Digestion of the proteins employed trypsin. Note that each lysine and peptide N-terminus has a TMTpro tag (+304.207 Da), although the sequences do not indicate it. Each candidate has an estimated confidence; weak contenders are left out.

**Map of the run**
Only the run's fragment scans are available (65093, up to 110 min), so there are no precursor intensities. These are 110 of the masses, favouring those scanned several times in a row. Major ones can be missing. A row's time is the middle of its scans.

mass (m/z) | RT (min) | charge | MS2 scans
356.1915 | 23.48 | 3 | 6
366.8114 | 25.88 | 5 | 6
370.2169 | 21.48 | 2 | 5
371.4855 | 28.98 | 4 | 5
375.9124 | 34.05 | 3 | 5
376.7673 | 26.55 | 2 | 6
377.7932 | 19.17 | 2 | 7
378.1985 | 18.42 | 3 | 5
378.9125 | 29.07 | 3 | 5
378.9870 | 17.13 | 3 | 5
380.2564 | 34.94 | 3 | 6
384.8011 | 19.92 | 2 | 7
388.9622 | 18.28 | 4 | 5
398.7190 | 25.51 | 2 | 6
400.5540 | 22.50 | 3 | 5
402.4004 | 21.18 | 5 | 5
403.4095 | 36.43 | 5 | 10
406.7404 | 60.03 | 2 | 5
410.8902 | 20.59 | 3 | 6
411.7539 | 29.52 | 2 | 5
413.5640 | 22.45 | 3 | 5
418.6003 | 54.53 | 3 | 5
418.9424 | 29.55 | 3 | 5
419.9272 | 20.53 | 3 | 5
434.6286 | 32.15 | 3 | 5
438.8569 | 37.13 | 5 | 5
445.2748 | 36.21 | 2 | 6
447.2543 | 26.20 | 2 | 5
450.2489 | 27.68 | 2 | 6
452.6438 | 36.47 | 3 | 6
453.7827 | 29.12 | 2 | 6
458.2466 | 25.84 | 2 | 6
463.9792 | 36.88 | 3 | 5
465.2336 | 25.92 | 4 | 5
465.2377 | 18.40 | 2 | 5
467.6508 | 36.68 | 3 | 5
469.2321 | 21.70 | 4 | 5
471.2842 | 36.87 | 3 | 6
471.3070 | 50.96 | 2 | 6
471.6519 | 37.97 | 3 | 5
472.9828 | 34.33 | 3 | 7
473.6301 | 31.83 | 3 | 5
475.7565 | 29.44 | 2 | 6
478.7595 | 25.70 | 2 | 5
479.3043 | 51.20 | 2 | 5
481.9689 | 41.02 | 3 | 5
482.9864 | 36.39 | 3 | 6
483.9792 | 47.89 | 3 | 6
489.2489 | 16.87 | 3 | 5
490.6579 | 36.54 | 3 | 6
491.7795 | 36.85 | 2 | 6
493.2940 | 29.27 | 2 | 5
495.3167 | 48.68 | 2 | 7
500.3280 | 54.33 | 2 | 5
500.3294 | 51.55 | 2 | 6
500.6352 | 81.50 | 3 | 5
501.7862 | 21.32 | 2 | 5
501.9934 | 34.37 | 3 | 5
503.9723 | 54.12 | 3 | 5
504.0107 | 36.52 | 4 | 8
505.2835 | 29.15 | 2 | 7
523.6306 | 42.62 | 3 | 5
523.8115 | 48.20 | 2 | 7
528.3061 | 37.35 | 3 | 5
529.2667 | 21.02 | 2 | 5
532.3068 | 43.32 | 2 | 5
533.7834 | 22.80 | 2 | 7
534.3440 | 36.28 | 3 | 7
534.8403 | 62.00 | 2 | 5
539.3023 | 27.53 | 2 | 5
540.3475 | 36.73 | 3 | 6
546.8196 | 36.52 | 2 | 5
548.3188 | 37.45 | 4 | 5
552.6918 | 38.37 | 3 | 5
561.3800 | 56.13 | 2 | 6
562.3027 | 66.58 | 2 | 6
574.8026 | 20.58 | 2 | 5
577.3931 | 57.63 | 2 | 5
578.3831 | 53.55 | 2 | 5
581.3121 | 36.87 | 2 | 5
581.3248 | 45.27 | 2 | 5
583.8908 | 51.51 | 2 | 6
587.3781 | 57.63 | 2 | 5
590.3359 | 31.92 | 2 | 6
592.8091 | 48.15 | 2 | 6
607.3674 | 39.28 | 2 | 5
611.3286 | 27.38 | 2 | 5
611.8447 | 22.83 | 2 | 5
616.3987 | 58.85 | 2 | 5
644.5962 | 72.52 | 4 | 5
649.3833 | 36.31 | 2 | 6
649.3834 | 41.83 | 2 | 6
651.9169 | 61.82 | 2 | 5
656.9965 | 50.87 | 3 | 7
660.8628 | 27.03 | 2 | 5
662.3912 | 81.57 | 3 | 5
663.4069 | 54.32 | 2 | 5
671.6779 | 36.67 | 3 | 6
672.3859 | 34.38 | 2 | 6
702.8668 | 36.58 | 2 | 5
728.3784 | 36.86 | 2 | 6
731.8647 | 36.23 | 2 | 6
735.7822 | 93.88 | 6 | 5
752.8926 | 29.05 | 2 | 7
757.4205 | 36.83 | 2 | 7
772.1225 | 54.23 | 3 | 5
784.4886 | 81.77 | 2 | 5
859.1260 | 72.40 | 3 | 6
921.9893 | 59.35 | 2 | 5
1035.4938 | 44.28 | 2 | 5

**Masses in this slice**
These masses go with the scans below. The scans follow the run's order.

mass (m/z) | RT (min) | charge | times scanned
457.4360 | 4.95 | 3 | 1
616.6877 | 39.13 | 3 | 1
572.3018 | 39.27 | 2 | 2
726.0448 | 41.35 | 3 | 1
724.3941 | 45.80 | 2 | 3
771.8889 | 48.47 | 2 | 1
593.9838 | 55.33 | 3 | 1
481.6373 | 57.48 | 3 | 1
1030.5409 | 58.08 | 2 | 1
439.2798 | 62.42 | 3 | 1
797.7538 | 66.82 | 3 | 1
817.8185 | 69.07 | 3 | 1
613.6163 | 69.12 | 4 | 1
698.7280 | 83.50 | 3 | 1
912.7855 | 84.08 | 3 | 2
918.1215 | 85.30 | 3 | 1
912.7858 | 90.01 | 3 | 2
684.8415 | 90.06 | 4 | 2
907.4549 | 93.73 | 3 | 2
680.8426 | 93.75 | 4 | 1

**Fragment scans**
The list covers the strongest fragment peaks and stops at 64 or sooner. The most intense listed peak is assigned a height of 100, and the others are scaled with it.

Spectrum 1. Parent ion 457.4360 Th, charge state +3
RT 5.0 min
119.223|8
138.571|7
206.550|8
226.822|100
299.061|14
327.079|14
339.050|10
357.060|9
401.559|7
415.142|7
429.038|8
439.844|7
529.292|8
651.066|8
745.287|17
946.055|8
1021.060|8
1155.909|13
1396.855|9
Peptide: no peptide assigned

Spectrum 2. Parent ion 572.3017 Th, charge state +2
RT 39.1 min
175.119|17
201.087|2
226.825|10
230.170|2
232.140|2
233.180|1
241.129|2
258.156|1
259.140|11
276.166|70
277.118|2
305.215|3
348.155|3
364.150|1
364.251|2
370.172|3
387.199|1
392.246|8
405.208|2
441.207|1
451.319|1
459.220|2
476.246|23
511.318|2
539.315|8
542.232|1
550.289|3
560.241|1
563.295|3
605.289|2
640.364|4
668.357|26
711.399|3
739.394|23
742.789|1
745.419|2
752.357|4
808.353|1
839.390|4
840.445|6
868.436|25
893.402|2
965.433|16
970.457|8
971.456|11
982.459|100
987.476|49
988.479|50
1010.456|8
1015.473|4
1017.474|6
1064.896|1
Peptide: SFEAETR
P(correct): 0.99
Ions assigned: 175.119 is y(1), 201.087 is internal-EA, 258.156 is y(2)-H2O, 259.140 is y(2)-NH3, 276.166 is y(2), 277.118 is internal-FE, 305.215 is intact tag, 348.155 is internal-FEA, 364.251 is a(1), 387.199 is y(3)-H2O, 392.246 is b(1), 405.208 is y(3), 459.220 is y(4)-NH3, 476.246 is y(4), 511.318 is a(2), 539.315 is b(2), 563.295 is parent-H2O^2, 605.289 is y(5), 640.364 is a(3), 668.357 is b(3), 711.399 is a(4), 739.394 is b(4), 752.357 is y(6), 840.445 is a(5), 868.436 is b(5)

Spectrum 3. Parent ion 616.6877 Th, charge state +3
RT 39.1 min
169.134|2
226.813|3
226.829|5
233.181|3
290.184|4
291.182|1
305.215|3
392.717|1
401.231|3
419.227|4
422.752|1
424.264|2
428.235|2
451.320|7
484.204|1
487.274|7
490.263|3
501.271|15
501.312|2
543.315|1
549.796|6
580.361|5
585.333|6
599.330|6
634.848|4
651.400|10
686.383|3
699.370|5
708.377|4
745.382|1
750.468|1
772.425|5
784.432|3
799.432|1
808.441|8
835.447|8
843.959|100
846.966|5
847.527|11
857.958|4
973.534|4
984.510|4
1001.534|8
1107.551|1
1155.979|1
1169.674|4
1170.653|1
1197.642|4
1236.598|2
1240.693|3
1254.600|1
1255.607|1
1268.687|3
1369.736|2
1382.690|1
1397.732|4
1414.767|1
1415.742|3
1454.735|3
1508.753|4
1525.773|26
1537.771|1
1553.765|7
Peptide: unidentified

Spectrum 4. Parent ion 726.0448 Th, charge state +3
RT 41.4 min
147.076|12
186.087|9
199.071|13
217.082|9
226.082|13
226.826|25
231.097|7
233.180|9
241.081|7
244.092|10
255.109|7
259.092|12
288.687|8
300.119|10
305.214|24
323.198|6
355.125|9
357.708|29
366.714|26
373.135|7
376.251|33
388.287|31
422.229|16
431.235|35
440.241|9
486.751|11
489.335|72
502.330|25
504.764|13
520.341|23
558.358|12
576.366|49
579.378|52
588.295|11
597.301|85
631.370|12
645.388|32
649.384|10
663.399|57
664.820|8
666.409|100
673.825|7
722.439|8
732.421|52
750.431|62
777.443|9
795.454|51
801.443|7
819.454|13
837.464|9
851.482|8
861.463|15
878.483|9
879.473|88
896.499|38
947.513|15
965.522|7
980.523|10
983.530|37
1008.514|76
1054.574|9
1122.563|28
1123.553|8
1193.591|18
Peptide: AISSSQ[Deamidated]ENASTESKQ
P(correct): 0.99
Ions assigned: 147.076 is y(1), 186.087 is internal-NA, 199.071 is internal-SQ[Deamidated]-H2O, 217.082 is internal-SQ[Deamidated], 226.082 is internal-EN-H2O, 231.097 is internal-TE, 241.081 is internal-Q[Deamidated]E-H2O, 244.092 is internal-EN, 259.092 is internal-Q[Deamidated]E, 305.214 is intact tag, 355.125 is internal-Q[Deamidated]EN-H2O, 373.135 is internal-Q[Deamidated]EN, 376.251 is b(1), 440.241 is y(5)-NH3^2, 489.335 is b(2), 502.330 is internal-SK-H2O, 520.341 is internal-SK, 558.358 is b(3)-H2O, 576.366 is b(3), 579.378 is y(2), 645.388 is b(4)-H2O, 649.384 is y(3)-NH3, 663.399 is b(4), 666.409 is y(3), 722.439 is a(5), 732.421 is b(5)-H2O, 750.431 is b(5), 777.443 is y(4)-H2O, 795.454 is y(4), 851.482 is a(6), 861.463 is b(6)-H2O, 878.483 is y(5)-H2O, 879.473 is b(6), 896.499 is y(5), 965.522 is y(6)-H2O, 980.523 is a(7), 983.530 is y(6), 1008.514 is b(7), 1054.574 is y(7), 1122.563 is b(8), 1193.591 is b(9)

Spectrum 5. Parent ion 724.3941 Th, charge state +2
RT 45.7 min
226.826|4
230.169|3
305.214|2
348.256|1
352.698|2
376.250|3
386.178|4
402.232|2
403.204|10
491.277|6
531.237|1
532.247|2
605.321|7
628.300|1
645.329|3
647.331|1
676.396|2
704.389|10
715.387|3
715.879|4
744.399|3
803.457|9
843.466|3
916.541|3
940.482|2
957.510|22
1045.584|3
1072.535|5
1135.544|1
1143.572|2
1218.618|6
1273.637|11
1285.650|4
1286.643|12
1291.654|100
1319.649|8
Peptide: ADNVVLENGGR
P(correct): 0.99
Ions assigned: 305.214 is intact tag, 348.256 is a(1), 376.250 is b(1), 386.178 is y(4)-NH3, 403.204 is y(4), 491.277 is b(2), 532.247 is y(5), 605.321 is b(3), 628.300 is y(6)-NH3, 645.329 is y(6), 676.396 is a(4), 704.389 is b(4), 715.387 is parent-H2O^2, 715.879 is parent-NH3^2, 744.399 is y(7), 803.457 is b(5), 843.466 is y(8), 916.541 is b(6), 940.482 is y(9)-NH3, 957.510 is y(9), 1045.584 is b(7), 1072.535 is y(10)

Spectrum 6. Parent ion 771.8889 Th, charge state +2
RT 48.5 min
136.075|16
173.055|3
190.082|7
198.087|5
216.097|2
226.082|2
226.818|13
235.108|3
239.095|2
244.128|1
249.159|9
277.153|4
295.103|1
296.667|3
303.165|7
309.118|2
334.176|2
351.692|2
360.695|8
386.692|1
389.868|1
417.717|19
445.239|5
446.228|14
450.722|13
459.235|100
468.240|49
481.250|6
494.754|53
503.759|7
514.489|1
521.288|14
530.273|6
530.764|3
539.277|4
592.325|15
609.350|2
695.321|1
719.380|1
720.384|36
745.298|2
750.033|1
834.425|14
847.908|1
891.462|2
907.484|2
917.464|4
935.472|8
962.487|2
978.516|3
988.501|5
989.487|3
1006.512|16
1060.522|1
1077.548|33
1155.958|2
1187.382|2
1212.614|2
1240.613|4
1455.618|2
Peptide: TDAQNTAAYIGN
P(correct): 0.99
Ions assigned: 136.075 is imm(Y), 173.055 is y(2)-NH3, 190.082 is y(2), 244.128 is internal-TAA, 303.165 is y(3), 334.176 is internal-YIG, 521.288 is b(2), 592.325 is b(3), 720.384 is b(4), 834.425 is b(5), 907.484 is a(6), 917.464 is b(6)-H2O, 935.472 is b(6), 978.516 is a(7), 988.501 is b(7)-H2O, 989.487 is b(7)-NH3, 1006.512 is b(7), 1060.522 is b(8)-NH3, 1077.548 is b(8), 1212.614 is a(9), 1240.613 is b(9)

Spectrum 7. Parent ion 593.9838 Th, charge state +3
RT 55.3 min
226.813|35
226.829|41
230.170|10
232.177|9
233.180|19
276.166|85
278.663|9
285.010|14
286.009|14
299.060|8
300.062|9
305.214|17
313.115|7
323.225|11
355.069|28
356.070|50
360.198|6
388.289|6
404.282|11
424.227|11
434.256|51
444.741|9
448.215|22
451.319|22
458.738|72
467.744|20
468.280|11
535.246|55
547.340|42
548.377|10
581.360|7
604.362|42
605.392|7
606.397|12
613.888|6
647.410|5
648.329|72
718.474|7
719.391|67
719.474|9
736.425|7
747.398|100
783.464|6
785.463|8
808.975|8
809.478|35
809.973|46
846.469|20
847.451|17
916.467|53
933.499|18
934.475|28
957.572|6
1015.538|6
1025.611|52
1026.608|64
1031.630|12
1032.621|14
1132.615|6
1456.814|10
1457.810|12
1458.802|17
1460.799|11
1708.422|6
Peptide: ELGDQSVVISGDTR
P(correct): 0.99
Ions assigned: 276.166 is y(2), 305.214 is intact tag, 434.256 is b(1), 448.215 is y(4), 458.738 is y(9)-NH3^2, 535.246 is y(5), 547.340 is b(2), 604.362 is b(3), 648.329 is y(6), 719.391 is b(4), 747.398 is y(7), 846.469 is y(8), 847.451 is b(5), 916.467 is b(6)-H2O, 933.499 is y(9), 934.475 is b(6), 1015.538 is b(7)-H2O, 1132.615 is b(8)

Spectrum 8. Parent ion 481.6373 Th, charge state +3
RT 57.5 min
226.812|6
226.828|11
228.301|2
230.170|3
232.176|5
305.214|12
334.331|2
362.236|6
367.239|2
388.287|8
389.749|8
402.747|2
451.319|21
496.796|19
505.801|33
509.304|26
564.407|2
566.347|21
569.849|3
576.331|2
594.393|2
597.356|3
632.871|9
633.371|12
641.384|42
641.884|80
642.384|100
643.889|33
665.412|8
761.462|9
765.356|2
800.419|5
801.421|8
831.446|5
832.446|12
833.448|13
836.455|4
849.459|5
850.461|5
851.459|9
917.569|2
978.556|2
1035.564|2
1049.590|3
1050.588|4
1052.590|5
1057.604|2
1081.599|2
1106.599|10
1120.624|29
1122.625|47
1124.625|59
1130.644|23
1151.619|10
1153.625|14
Peptide: GFIRVDK
P(correct): 0.98
Ions assigned: 305.214 is intact tag, 362.236 is b(1), 389.749 is b(4)^2, 402.747 is y(4)-NH3^2, 451.319 is y(1), 496.796 is b(6)^2, 509.304 is b(2), 566.347 is y(2), 594.393 is a(3), 665.412 is y(3), 761.462 is b(4)-NH3, 917.569 is y(5)-NH3

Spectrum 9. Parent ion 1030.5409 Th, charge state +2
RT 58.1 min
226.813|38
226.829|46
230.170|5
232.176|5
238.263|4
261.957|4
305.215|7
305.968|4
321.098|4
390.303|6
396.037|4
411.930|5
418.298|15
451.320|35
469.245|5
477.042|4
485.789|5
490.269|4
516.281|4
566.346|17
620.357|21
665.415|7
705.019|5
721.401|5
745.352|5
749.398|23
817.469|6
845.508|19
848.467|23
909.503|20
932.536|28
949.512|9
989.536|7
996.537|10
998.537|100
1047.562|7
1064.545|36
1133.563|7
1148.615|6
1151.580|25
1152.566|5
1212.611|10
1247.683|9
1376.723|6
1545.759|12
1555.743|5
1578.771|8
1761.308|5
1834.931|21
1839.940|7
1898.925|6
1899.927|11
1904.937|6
Peptide: LSDEVTDSPM[Oxidation]VDK
P(correct): 0.99
Ions assigned: 305.215 is intact tag, 390.303 is a(1), 418.298 is b(1), 451.320 is y(1), 566.346 is y(2), 620.357 is b(3), 665.415 is y(3), 721.401 is a(4), 749.398 is b(4), 845.508 is y(5)-CH4SO, 848.467 is b(5), 909.503 is y(5), 932.536 is y(6)-CH4SO, 949.512 is b(6), 996.537 is y(6), 998.537 is parent-CH4SO^2, 1047.562 is y(7)-CH4SO, 1064.545 is b(7), 1133.563 is b(8)-H2O, 1148.615 is y(8)-CH4SO, 1151.580 is b(8), 1212.611 is y(8), 1247.683 is y(9)-CH4SO, 1376.723 is y(10)-CH4SO, 1545.759 is b(12)-CH4SO, 1555.743 is y(11), 1578.771 is y(12)-CH4SO

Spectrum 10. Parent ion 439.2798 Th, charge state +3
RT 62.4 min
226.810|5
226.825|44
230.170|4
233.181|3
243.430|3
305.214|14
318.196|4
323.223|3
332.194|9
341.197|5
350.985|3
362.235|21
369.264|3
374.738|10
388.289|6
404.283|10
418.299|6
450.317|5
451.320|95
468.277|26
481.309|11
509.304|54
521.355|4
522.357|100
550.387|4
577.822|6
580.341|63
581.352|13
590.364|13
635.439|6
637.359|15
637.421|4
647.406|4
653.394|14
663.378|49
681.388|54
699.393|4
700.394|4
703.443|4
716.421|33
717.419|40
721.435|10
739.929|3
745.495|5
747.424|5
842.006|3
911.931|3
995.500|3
Peptide: GFATIAK
P(correct): 0.99
Ions assigned: 305.214 is intact tag, 362.235 is b(1), 451.320 is y(1), 481.309 is a(2), 509.304 is b(2), 522.357 is y(2), 580.341 is b(3), 635.439 is y(3), 653.394 is a(4), 663.378 is b(4)-H2O, 681.388 is b(4)

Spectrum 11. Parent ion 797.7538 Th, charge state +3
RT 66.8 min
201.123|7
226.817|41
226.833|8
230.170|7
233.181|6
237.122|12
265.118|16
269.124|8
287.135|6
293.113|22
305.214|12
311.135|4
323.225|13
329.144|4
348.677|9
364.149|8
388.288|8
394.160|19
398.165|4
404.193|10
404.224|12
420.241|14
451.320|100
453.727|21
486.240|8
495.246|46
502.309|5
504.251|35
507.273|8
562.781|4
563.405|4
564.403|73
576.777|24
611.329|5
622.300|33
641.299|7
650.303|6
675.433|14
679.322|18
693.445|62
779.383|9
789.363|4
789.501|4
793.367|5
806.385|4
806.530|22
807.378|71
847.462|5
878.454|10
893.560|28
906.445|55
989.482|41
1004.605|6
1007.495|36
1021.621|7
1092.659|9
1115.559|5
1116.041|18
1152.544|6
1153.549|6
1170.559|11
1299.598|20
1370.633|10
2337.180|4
Peptide: DSN[Deamidated]GQVTYEAQSLELK
P(correct): 0.99
Ions assigned: 201.123 is internal-VT, 237.122 is internal-TY-CO, 265.118 is internal-TY, 269.124 is internal-AQS-H2O, 287.135 is internal-AQS, 293.113 is internal-YE, 305.214 is intact tag, 311.135 is internal-EAQ-H2O, 329.144 is internal-EAQ, 364.149 is internal-YEA, 394.160 is internal-TYE, 420.241 is b(1), 451.320 is y(1), 502.309 is y(6)-H2O^2, 507.273 is b(2), 564.403 is y(2), 622.300 is b(3), 675.433 is y(3)-H2O, 679.322 is b(4), 693.445 is y(3), 779.383 is a(5), 789.363 is b(5)-H2O, 789.501 is y(4)-NH3, 806.530 is y(4), 807.378 is b(5), 878.454 is a(6), 893.560 is y(5), 906.445 is b(6), 989.482 is b(7)-H2O, 1007.495 is b(7), 1021.621 is y(6), 1092.659 is y(7), 1152.544 is b(8)-H2O, 1153.549 is b(8)-H2O+i, 1170.559 is b(8), 1299.598 is b(9), 1370.633 is b(10)

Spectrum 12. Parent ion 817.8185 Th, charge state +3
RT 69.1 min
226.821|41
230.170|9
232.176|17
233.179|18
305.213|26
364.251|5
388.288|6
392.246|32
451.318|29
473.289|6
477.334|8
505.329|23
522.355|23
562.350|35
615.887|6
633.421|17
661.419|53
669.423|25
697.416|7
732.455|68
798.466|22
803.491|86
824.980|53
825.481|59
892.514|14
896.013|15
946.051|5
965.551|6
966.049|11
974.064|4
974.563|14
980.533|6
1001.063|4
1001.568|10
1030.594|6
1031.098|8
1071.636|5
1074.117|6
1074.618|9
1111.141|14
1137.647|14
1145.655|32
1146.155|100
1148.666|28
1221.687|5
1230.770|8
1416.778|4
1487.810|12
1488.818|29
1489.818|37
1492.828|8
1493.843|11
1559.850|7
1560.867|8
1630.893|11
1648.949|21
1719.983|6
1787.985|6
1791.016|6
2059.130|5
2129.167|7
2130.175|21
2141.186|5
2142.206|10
Peptide: SLGVAAPGTYKEFAK
P(correct): 0.99
Ions assigned: 305.213 is intact tag, 364.251 is a(1), 392.246 is b(1), 451.318 is y(1), 477.334 is a(2), 505.329 is b(2), 522.355 is y(2), 562.350 is b(3), 615.887 is y(5)^2, 633.421 is a(4), 661.419 is b(4), 669.423 is y(3), 697.416 is y(6)^2, 732.455 is b(5), 798.466 is y(4), 803.491 is b(6), 824.980 is y(9)^2, 825.481 is y(9)^2+i, 896.013 is y(11)^2, 965.551 is b(13)^2, 966.049 is b(13)^2+i, 974.064 is y(13)^2, 980.533 is internal-PGTYKE, 1001.063 is b(14)^2, 1001.568 is b(14)^2+i, 1030.594 is y(14)^2, 1031.098 is y(14)^2+i, 1221.687 is b(10), 1230.770 is y(5), 1648.949 is y(9), 1719.983 is y(10), 1791.016 is y(11)

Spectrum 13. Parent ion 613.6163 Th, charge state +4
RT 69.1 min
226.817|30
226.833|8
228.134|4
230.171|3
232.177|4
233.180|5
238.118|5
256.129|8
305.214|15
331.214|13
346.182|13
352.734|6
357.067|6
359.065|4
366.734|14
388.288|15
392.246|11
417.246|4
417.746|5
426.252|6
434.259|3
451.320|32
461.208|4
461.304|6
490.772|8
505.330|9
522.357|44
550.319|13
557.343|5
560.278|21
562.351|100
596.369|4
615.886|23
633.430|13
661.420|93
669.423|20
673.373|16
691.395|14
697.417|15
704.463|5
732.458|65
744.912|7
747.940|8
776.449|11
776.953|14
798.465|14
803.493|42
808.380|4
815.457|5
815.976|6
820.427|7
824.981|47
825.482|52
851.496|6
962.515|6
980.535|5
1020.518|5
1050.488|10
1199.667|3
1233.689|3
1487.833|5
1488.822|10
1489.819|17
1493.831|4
The same neutral mass as scan 12, in a different charge state and at about the same time. Recurring here: that scan's b(6), y(1), y(2), y(3), y(4), y(5)^2, y(6)^2 and y(9)^2.
Peptide: SLGVAAPGTYKEFAK
P(correct): 0.99
Ions assigned: 228.134 is internal-GVA, 238.118 is internal-PGT-H2O, 256.129 is internal-PGT, 305.214 is intact tag, 392.246 is b(1), 451.320 is y(1), 505.330 is b(2), 522.357 is y(2), 550.319 is y(9)^3, 562.351 is b(3), 596.369 is internal-YK, 615.886 is y(5)^2, 661.420 is b(4), 669.423 is y(3), 697.417 is y(6)^2, 704.463 is a(5), 732.458 is b(5), 747.940 is y(7)^2, 776.449 is y(8)^2, 776.953 is y(8)^2+i, 798.465 is y(4), 803.493 is b(6), 815.976 is y(9)-H2O^2, 824.981 is y(9)^2, 825.482 is y(9)^2+i, 851.496 is y(10)-H2O^2, 980.535 is internal-PGTYKE

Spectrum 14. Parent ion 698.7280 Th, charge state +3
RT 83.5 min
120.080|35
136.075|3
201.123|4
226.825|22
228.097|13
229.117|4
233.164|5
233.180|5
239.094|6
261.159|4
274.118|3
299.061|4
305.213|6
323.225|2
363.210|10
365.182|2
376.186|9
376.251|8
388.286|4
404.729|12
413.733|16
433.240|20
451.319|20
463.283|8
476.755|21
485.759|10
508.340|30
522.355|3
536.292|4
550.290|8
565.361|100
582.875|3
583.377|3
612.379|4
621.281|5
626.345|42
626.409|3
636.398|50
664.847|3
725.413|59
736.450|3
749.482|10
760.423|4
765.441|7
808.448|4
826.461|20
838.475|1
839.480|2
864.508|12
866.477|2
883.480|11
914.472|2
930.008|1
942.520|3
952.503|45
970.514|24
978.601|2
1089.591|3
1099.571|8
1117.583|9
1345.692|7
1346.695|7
Peptide: ASYVTGSFIDLAGGK
P(correct): 0.99
Ions assigned: 120.080 is imm(F), 136.075 is imm(Y), 201.123 is internal-VT, 229.117 is internal-ID, 233.164 is internal-FI-CO, 261.159 is internal-FI, 305.213 is intact tag, 376.186 is internal-FID, 376.251 is b(1), 451.319 is y(1), 463.283 is b(2), 508.340 is y(2), 565.361 is y(3), 626.345 is b(3), 636.398 is y(4), 725.413 is b(4), 749.482 is y(5), 808.448 is b(5)-H2O, 826.461 is b(5), 864.508 is y(6), 883.480 is b(6), 942.520 is a(7), 952.503 is b(7)-H2O, 970.514 is b(7), 1089.591 is a(8), 1099.571 is b(8)-H2O, 1117.583 is b(8), 1345.692 is b(10), 1346.695 is b(10)+i

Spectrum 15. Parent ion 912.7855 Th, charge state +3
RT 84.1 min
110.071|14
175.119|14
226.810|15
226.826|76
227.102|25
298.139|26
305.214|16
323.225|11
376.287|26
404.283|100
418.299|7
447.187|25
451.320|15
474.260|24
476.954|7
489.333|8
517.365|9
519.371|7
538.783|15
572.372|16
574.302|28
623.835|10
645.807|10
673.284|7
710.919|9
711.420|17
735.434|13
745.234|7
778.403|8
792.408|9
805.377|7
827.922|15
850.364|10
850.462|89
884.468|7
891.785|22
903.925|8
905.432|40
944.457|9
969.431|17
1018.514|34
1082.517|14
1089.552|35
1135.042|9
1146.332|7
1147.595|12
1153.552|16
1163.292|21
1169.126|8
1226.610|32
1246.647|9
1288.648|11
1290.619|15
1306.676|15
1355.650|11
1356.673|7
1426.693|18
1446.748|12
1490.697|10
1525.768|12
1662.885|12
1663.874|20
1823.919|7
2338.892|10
Peptide: VPAYDPEAVAEHAIGMM[Oxidation]MTLNR
P(correct): 0.40
Runners-up: VPAYDPEAVAEHAIGMMM[Oxidation]TLNR, 0.40; VPAYDPEAVAEHAIGM[Oxidation]MMTLNR, 0.20
Positional isomers that this scan does not fully resolve.
Ions assigned under the best match: 110.071 is imm(H), 175.119 is y(1), 298.139 is internal-PEA, 305.214 is intact tag, 376.287 is a(1), 404.283 is b(1), 447.187 is internal-PAYD, 572.372 is b(3), 645.807 is y(11)^2, 673.284 is internal-PAYDPE, 735.434 is b(4), 792.408 is b(12)^2, 827.922 is b(13)^2, 850.462 is b(5), 884.468 is b(14)^2, 905.432 is y(8)-CH4SO, 969.431 is y(8), 1018.514 is y(9)-CH4SO, 1082.517 is y(9), 1089.552 is y(10)-CH4SO, 1147.595 is b(8), 1153.552 is y(10), 1226.610 is y(11)-CH4SO, 1246.647 is b(9), 1290.619 is y(11), 1355.650 is y(12)-CH4SO, 1426.693 is y(13)-CH4SO, 1446.748 is b(11), 1490.697 is y(13), 1525.768 is y(14)-CH4SO

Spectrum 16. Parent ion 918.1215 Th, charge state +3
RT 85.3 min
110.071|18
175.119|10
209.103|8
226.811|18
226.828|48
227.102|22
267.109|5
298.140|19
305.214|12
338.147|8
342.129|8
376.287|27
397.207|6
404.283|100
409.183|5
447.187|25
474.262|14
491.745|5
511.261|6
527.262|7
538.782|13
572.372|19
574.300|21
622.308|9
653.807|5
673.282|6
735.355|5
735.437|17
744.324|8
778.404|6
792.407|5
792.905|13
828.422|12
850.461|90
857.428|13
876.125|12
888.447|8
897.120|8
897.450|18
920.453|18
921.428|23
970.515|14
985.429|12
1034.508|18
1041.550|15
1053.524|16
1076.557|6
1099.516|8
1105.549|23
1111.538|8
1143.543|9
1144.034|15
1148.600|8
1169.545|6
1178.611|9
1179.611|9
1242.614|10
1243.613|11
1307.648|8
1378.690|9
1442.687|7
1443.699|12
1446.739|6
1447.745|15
Peptide: VPAYDPEAVAEHAIGMM[Oxidation]M[Oxidation]TLNR
P(correct): 0.40
Runners-up: VPAYDPEAVAEHAIGM[Oxidation]MM[Oxidation]TLNR, 0.25; VPAYDPEAVAEHAIGM[Oxidation]M[Oxidation]MTLNR, 0.25
Positional isomers that this scan does not fully resolve.
Ions assigned under the best match: 110.071 is imm(H), 175.119 is y(1), 298.140 is internal-PEA, 305.214 is intact tag, 338.147 is internal-AEH, 342.129 is internal-DPE, 376.287 is a(1), 397.207 is internal-PEAV, 404.283 is b(1), 409.183 is internal-AEHA, 447.187 is internal-PAYD, 572.372 is b(3), 653.807 is y(11)^2, 673.282 is internal-PAYDPE, 735.437 is b(4), 792.407 is b(12)^2, 850.461 is b(5), 921.428 is y(8)-CH4SO, 985.429 is y(8), 1034.508 is y(9)-CH4SO, 1076.557 is b(7), 1105.549 is y(10)-CH4SO, 1169.545 is y(10), 1242.614 is y(11)-CH4SO, 1243.613 is y(11)-CH4SO+i, 1442.687 is y(13)-CH4SO, 1443.699 is y(13)-CH4SO+i, 1446.739 is b(11)

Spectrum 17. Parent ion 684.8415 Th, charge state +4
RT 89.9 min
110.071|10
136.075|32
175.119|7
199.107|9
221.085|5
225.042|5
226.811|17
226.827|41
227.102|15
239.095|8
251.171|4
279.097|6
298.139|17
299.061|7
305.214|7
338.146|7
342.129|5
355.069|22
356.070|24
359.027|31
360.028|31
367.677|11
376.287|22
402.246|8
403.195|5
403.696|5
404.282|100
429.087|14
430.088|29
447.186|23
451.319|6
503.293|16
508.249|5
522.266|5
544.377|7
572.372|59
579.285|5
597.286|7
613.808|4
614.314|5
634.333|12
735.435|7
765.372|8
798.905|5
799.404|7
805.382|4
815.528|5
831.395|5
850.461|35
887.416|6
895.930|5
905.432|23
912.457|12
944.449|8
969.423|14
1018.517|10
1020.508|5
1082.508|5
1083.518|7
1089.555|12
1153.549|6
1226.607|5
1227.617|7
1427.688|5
Peptide: VPAYDPEAVAEHAIGM[Oxidation]MMTLNR
P(correct): 0.90
Runners-up: VPAYDPEAVAEHAIGMM[Oxidation]MTLNR, 0.05
Positional isomers that this scan does not fully resolve.
Ions assigned under the best match: 110.071 is imm(H), 136.075 is imm(Y), 175.119 is y(1), 199.107 is internal-PE-CO, 227.102 is internal-PE, 279.097 is internal-YD, 298.139 is internal-PEA, 305.214 is intact tag, 338.146 is internal-AEH, 342.129 is internal-DPE, 376.287 is a(1), 402.246 is y(3), 404.282 is b(1), 447.186 is internal-PAYD, 503.293 is y(4), 544.377 is a(3), 572.372 is b(3), 597.286 is y(16)^3, 634.333 is y(5), 735.435 is b(4), 765.372 is y(6), 850.461 is b(5), 905.432 is y(8)-CH4SO, 969.423 is y(8), 1018.517 is y(9)-CH4SO, 1082.508 is y(9), 1083.518 is y(9)+i, 1089.555 is y(10)-CH4SO, 1153.549 is y(10), 1226.607 is y(11)-CH4SO, 1227.617 is y(11)-CH4SO+i

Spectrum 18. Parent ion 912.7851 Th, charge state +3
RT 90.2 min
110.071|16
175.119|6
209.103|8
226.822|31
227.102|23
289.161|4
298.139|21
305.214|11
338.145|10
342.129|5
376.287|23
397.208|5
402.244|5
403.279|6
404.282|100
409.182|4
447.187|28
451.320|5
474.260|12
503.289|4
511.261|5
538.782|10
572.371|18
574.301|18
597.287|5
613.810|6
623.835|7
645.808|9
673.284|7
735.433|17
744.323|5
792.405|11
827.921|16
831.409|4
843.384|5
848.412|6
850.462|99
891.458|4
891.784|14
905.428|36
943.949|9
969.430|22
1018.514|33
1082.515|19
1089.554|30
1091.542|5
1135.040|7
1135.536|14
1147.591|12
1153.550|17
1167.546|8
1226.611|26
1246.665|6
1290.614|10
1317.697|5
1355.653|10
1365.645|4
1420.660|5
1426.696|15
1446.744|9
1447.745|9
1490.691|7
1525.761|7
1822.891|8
Peptide: VPAYDPEAVAEHAIGMM[Oxidation]MTLNR
P(correct): 0.40
Runners-up: VPAYDPEAVAEHAIGMMM[Oxidation]TLNR, 0.35; VPAYDPEAVAEHAIGM[Oxidation]MMTLNR, 0.25
Positional isomers that this scan does not fully resolve.
Ions assigned under the best match: 110.071 is imm(H), 175.119 is y(1), 209.103 is internal-HA, 227.102 is internal-PE, 289.161 is y(2), 298.139 is internal-PEA, 305.214 is intact tag, 338.145 is internal-AEH, 342.129 is internal-DPE, 376.287 is a(1), 397.208 is internal-PEAV, 402.244 is y(3), 404.282 is b(1), 409.182 is internal-AEHA, 447.187 is internal-PAYD, 503.289 is y(4), 572.371 is b(3), 597.287 is internal-PEAVAE, 613.810 is y(11)-CH4SO^2, 645.808 is y(11)^2, 673.284 is internal-PAYDPE, 735.433 is b(4), 792.405 is b(12)^2, 827.921 is b(13)^2, 848.412 is y(7)-CH4SO, 850.462 is b(5), 891.458 is parent-CH4SO^3, 905.428 is y(8)-CH4SO, 943.949 is y(17)^2, 969.430 is y(8), 1018.514 is y(9)-CH4SO, 1082.515 is y(9), 1089.554 is y(10)-CH4SO, 1135.536 is y(10)-H2O, 1147.591 is b(8), 1153.550 is y(10), 1226.611 is y(11)-CH4SO, 1246.665 is b(9), 1290.614 is y(11), 1317.697 is b(10), 1355.653 is y(12)-CH4SO, 1426.696 is y(13)-CH4SO, 1446.744 is b(11), 1447.745 is b(11)+i, 1490.691 is y(13), 1525.761 is y(14)-CH4SO, 1822.891 is y(17)-CH4SO

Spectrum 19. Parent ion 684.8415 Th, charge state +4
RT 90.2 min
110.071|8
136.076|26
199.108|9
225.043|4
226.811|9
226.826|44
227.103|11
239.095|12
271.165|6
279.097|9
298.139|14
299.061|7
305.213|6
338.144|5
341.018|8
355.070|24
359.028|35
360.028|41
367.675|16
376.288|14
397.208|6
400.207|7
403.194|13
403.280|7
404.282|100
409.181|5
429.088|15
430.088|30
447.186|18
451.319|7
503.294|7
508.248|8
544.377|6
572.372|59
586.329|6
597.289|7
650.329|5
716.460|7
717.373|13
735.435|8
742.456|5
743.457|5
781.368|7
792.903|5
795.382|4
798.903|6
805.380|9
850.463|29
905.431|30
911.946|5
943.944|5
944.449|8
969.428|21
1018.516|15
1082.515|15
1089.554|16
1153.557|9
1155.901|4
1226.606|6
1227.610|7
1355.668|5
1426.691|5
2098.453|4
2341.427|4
Same precursor as scan 17 and at about the same time. A modification may sit on another residue here, which would move the fragments between the two sites. Shared peaks include scan 17's b(3), b(4), b(5), y(4), y(8), y(9), y(10) and y(16)^3.
Peptide: VPAYDPEAVAEHAIGMMM[Oxidation]TLNR
P(correct): 0.95
Ions assigned: 110.071 is imm(H), 136.076 is imm(Y), 298.139 is internal-PEA, 305.213 is intact tag, 338.144 is internal-AEH, 376.288 is a(1), 397.208 is internal-PEAV, 404.282 is b(1), 409.181 is internal-AEHA, 447.186 is internal-PAYD, 503.294 is y(4), 544.377 is a(3), 572.372 is b(3), 586.329 is y(5)-CH4SO, 597.289 is y(16)^3, 650.329 is y(5), 717.373 is y(6)-CH4SO, 735.435 is b(4), 781.368 is y(6), 795.382 is y(14)^2, 850.463 is b(5), 905.431 is y(8)-CH4SO, 911.946 is y(17)-CH4SO^2, 943.944 is y(17)^2, 944.449 is y(17)^2+i, 969.428 is y(8), 1018.516 is y(9)-CH4SO, 1082.515 is y(9), 1089.554 is y(10)-CH4SO, 1153.557 is y(10), 1226.606 is y(11)-CH4SO, 1227.610 is y(11)-CH4SO+i, 1426.691 is y(13)-CH4SO

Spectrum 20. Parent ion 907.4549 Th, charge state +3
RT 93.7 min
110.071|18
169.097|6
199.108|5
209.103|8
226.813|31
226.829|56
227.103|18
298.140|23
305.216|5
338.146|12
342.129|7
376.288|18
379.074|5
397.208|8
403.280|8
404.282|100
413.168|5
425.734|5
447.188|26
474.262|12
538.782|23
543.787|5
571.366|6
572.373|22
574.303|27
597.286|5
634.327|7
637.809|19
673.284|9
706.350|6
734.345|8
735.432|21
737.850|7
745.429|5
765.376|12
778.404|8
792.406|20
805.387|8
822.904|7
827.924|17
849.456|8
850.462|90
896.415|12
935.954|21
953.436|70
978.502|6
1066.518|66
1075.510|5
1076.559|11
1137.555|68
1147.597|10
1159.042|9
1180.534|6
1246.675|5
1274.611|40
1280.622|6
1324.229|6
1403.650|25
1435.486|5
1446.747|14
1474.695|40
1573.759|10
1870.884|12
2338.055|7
Relative to scan 17, the neutral mass is about 15.99 Da lighter. Recurring here: that scan's b(1), b(3), b(4), b(5), y(5) and y(6). Shifted by that mass: scan 17's y(8) to 953.436, y(9) to 1066.518, y(10) to 1137.555.
Peptide: VPAYDPEAVAEHAIGMMMTLNR
P(correct): 0.99
Ions assigned: 110.071 is imm(H), 169.097 is internal-PA, 199.108 is internal-PE-CO, 209.103 is internal-HA, 227.103 is internal-PE, 298.140 is internal-PEA, 305.216 is intact tag, 338.146 is internal-AEH, 342.129 is internal-DPE, 376.288 is a(1), 397.208 is internal-PEAV, 404.282 is b(1), 413.168 is internal-DPEA, 447.188 is internal-PAYD, 572.373 is b(3), 597.286 is internal-PEAVAE, 634.327 is y(5), 637.809 is y(11)^2, 673.284 is internal-PAYDPE, 735.432 is b(4), 737.850 is y(13)^2, 765.376 is y(6), 792.406 is b(12)^2, 822.904 is y(15)^2, 827.924 is b(13)^2, 850.462 is b(5), 896.415 is y(7), 935.954 is y(17)^2, 953.436 is y(8), 978.502 is b(16)^2, 1066.518 is y(9), 1076.559 is b(7), 1137.555 is y(10), 1147.597 is b(8), 1159.042 is y(21)^2, 1246.675 is b(9), 1274.611 is y(11), 1403.650 is y(12), 1446.747 is b(11), 1474.695 is y(13), 1573.759 is y(14), 1870.884 is y(17)

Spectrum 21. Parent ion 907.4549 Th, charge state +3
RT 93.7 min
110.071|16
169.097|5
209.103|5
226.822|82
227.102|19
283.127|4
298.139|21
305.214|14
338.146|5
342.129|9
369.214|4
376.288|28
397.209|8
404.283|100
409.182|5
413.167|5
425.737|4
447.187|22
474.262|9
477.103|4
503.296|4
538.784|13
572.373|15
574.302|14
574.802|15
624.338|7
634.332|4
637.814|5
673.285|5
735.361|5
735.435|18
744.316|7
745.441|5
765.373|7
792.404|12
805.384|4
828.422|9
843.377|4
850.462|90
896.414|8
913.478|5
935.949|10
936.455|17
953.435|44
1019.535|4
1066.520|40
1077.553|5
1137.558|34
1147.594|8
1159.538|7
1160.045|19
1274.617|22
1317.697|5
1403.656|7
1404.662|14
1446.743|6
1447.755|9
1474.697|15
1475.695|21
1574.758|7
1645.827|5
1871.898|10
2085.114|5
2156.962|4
The same precursor as scan 20 and at about the same time. The peaks in common include scan 20's y(8), y(9), y(10), y(11), y(11)^2, y(12), y(13) and y(17)^2.
Peptide: VPAYDPEAVAEHAIGMMMTLNR
P(correct): 0.99
Ions assigned: 110.071 is imm(H), 169.097 is internal-PA, 209.103 is internal-HA, 227.102 is internal-PE, 298.139 is internal-PEA, 305.214 is intact tag, 338.146 is internal-AEH, 342.129 is internal-DPE, 376.288 is a(1), 397.209 is internal-PEAV, 404.283 is b(1), 409.182 is internal-AEHA, 413.167 is internal-DPEA, 447.187 is internal-PAYD, 503.296 is y(4), 572.373 is b(3), 634.332 is y(5), 637.814 is y(11)^2, 673.285 is internal-PAYDPE, 735.435 is b(4), 765.373 is y(6), 792.404 is b(12)^2, 850.462 is b(5), 896.414 is y(7), 935.949 is y(17)^2, 936.455 is y(17)^2+i, 953.435 is y(8), 1066.520 is y(9), 1137.558 is y(10), 1147.594 is b(8), 1274.617 is y(11), 1317.697 is b(10), 1403.656 is y(12), 1446.743 is b(11), 1447.755 is b(11)+i, 1474.697 is y(13), 1475.695 is y(13)+i

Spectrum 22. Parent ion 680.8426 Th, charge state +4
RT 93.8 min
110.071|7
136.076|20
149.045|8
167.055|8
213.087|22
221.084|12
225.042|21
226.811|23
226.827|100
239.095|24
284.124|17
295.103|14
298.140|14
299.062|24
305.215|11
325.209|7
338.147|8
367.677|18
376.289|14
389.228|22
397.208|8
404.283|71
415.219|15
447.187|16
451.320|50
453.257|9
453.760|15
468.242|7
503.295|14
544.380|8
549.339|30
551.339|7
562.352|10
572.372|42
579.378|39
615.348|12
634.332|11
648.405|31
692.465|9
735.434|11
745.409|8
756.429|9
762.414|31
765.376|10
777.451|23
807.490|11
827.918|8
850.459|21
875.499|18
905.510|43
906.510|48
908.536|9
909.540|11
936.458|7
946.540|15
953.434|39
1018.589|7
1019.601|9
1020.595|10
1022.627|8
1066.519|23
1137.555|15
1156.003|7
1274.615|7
Same neutral mass as scan 20, in a different charge state and at about the same time. Shared peaks include that scan's b(5), b(13)^2, y(5), y(6), y(8), y(9), y(10) and y(11).
Peptide: VPAYDPEAVAEHAIGMMMTLNR
P(correct): 0.99
Ions assigned: 110.071 is imm(H), 136.076 is imm(Y), 298.140 is internal-PEA, 305.215 is intact tag, 338.147 is internal-AEH, 376.289 is a(1), 397.208 is internal-PEAV, 404.283 is b(1), 447.187 is internal-PAYD, 468.242 is internal-PEAVA, 503.295 is y(4), 544.380 is a(3), 572.372 is b(3), 634.332 is y(5), 735.434 is b(4), 765.376 is y(6), 827.918 is b(13)^2, 850.459 is b(5), 953.434 is y(8), 1066.519 is y(9), 1137.555 is y(10), 1274.615 is y(11)
Likely co-fragmented peptide: LMVEQILTDLQK, 3+, precursor 680.41. Ions: 451.320 is y(1), 549.339 is b(2), 579.378 is y(2), 648.405 is b(3), 692.465 is y(3), 777.451 is b(4), 807.490 is y(4), 905.510 is b(5), 908.536 is y(5), 1018.589 is b(6)

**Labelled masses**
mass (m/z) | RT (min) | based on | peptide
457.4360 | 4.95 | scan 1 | no label
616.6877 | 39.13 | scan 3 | no label
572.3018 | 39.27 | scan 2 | SFEAETR
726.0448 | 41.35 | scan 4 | AISSSQ[Deamidated]ENASTESKQ
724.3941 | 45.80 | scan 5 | ADNVVLENGGR
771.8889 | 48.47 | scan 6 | TDAQNTAAYIGN
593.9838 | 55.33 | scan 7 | ELGDQSVVISGDTR
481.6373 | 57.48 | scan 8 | GFIRVDK
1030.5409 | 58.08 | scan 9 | LSDEVTDSPM[Oxidation]VDK
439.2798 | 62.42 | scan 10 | GFATIAK
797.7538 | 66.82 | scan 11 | DSN[Deamidated]GQVTYEAQSLELK
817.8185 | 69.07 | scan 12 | SLGVAAPGTYKEFAK
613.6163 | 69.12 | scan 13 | SLGVAAPGTYKEFAK
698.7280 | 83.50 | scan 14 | ASYVTGSFIDLAGGK
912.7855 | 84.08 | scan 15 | VPAYDPEAVAEHAIGMM[Oxidation]MTLNR (site uncertain)
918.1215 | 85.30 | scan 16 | VPAYDPEAVAEHAIGMM[Oxidation]M[Oxidation]TLNR (site uncertain)
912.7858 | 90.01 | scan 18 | VPAYDPEAVAEHAIGMM[Oxidation]MTLNR (site uncertain)
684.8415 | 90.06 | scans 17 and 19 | VPAYDPEAVAEHAIGMMM[Oxidation]TLNR
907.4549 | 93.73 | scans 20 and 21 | VPAYDPEAVAEHAIGMMMTLNR
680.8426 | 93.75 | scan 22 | VPAYDPEAVAEHAIGMMMTLNR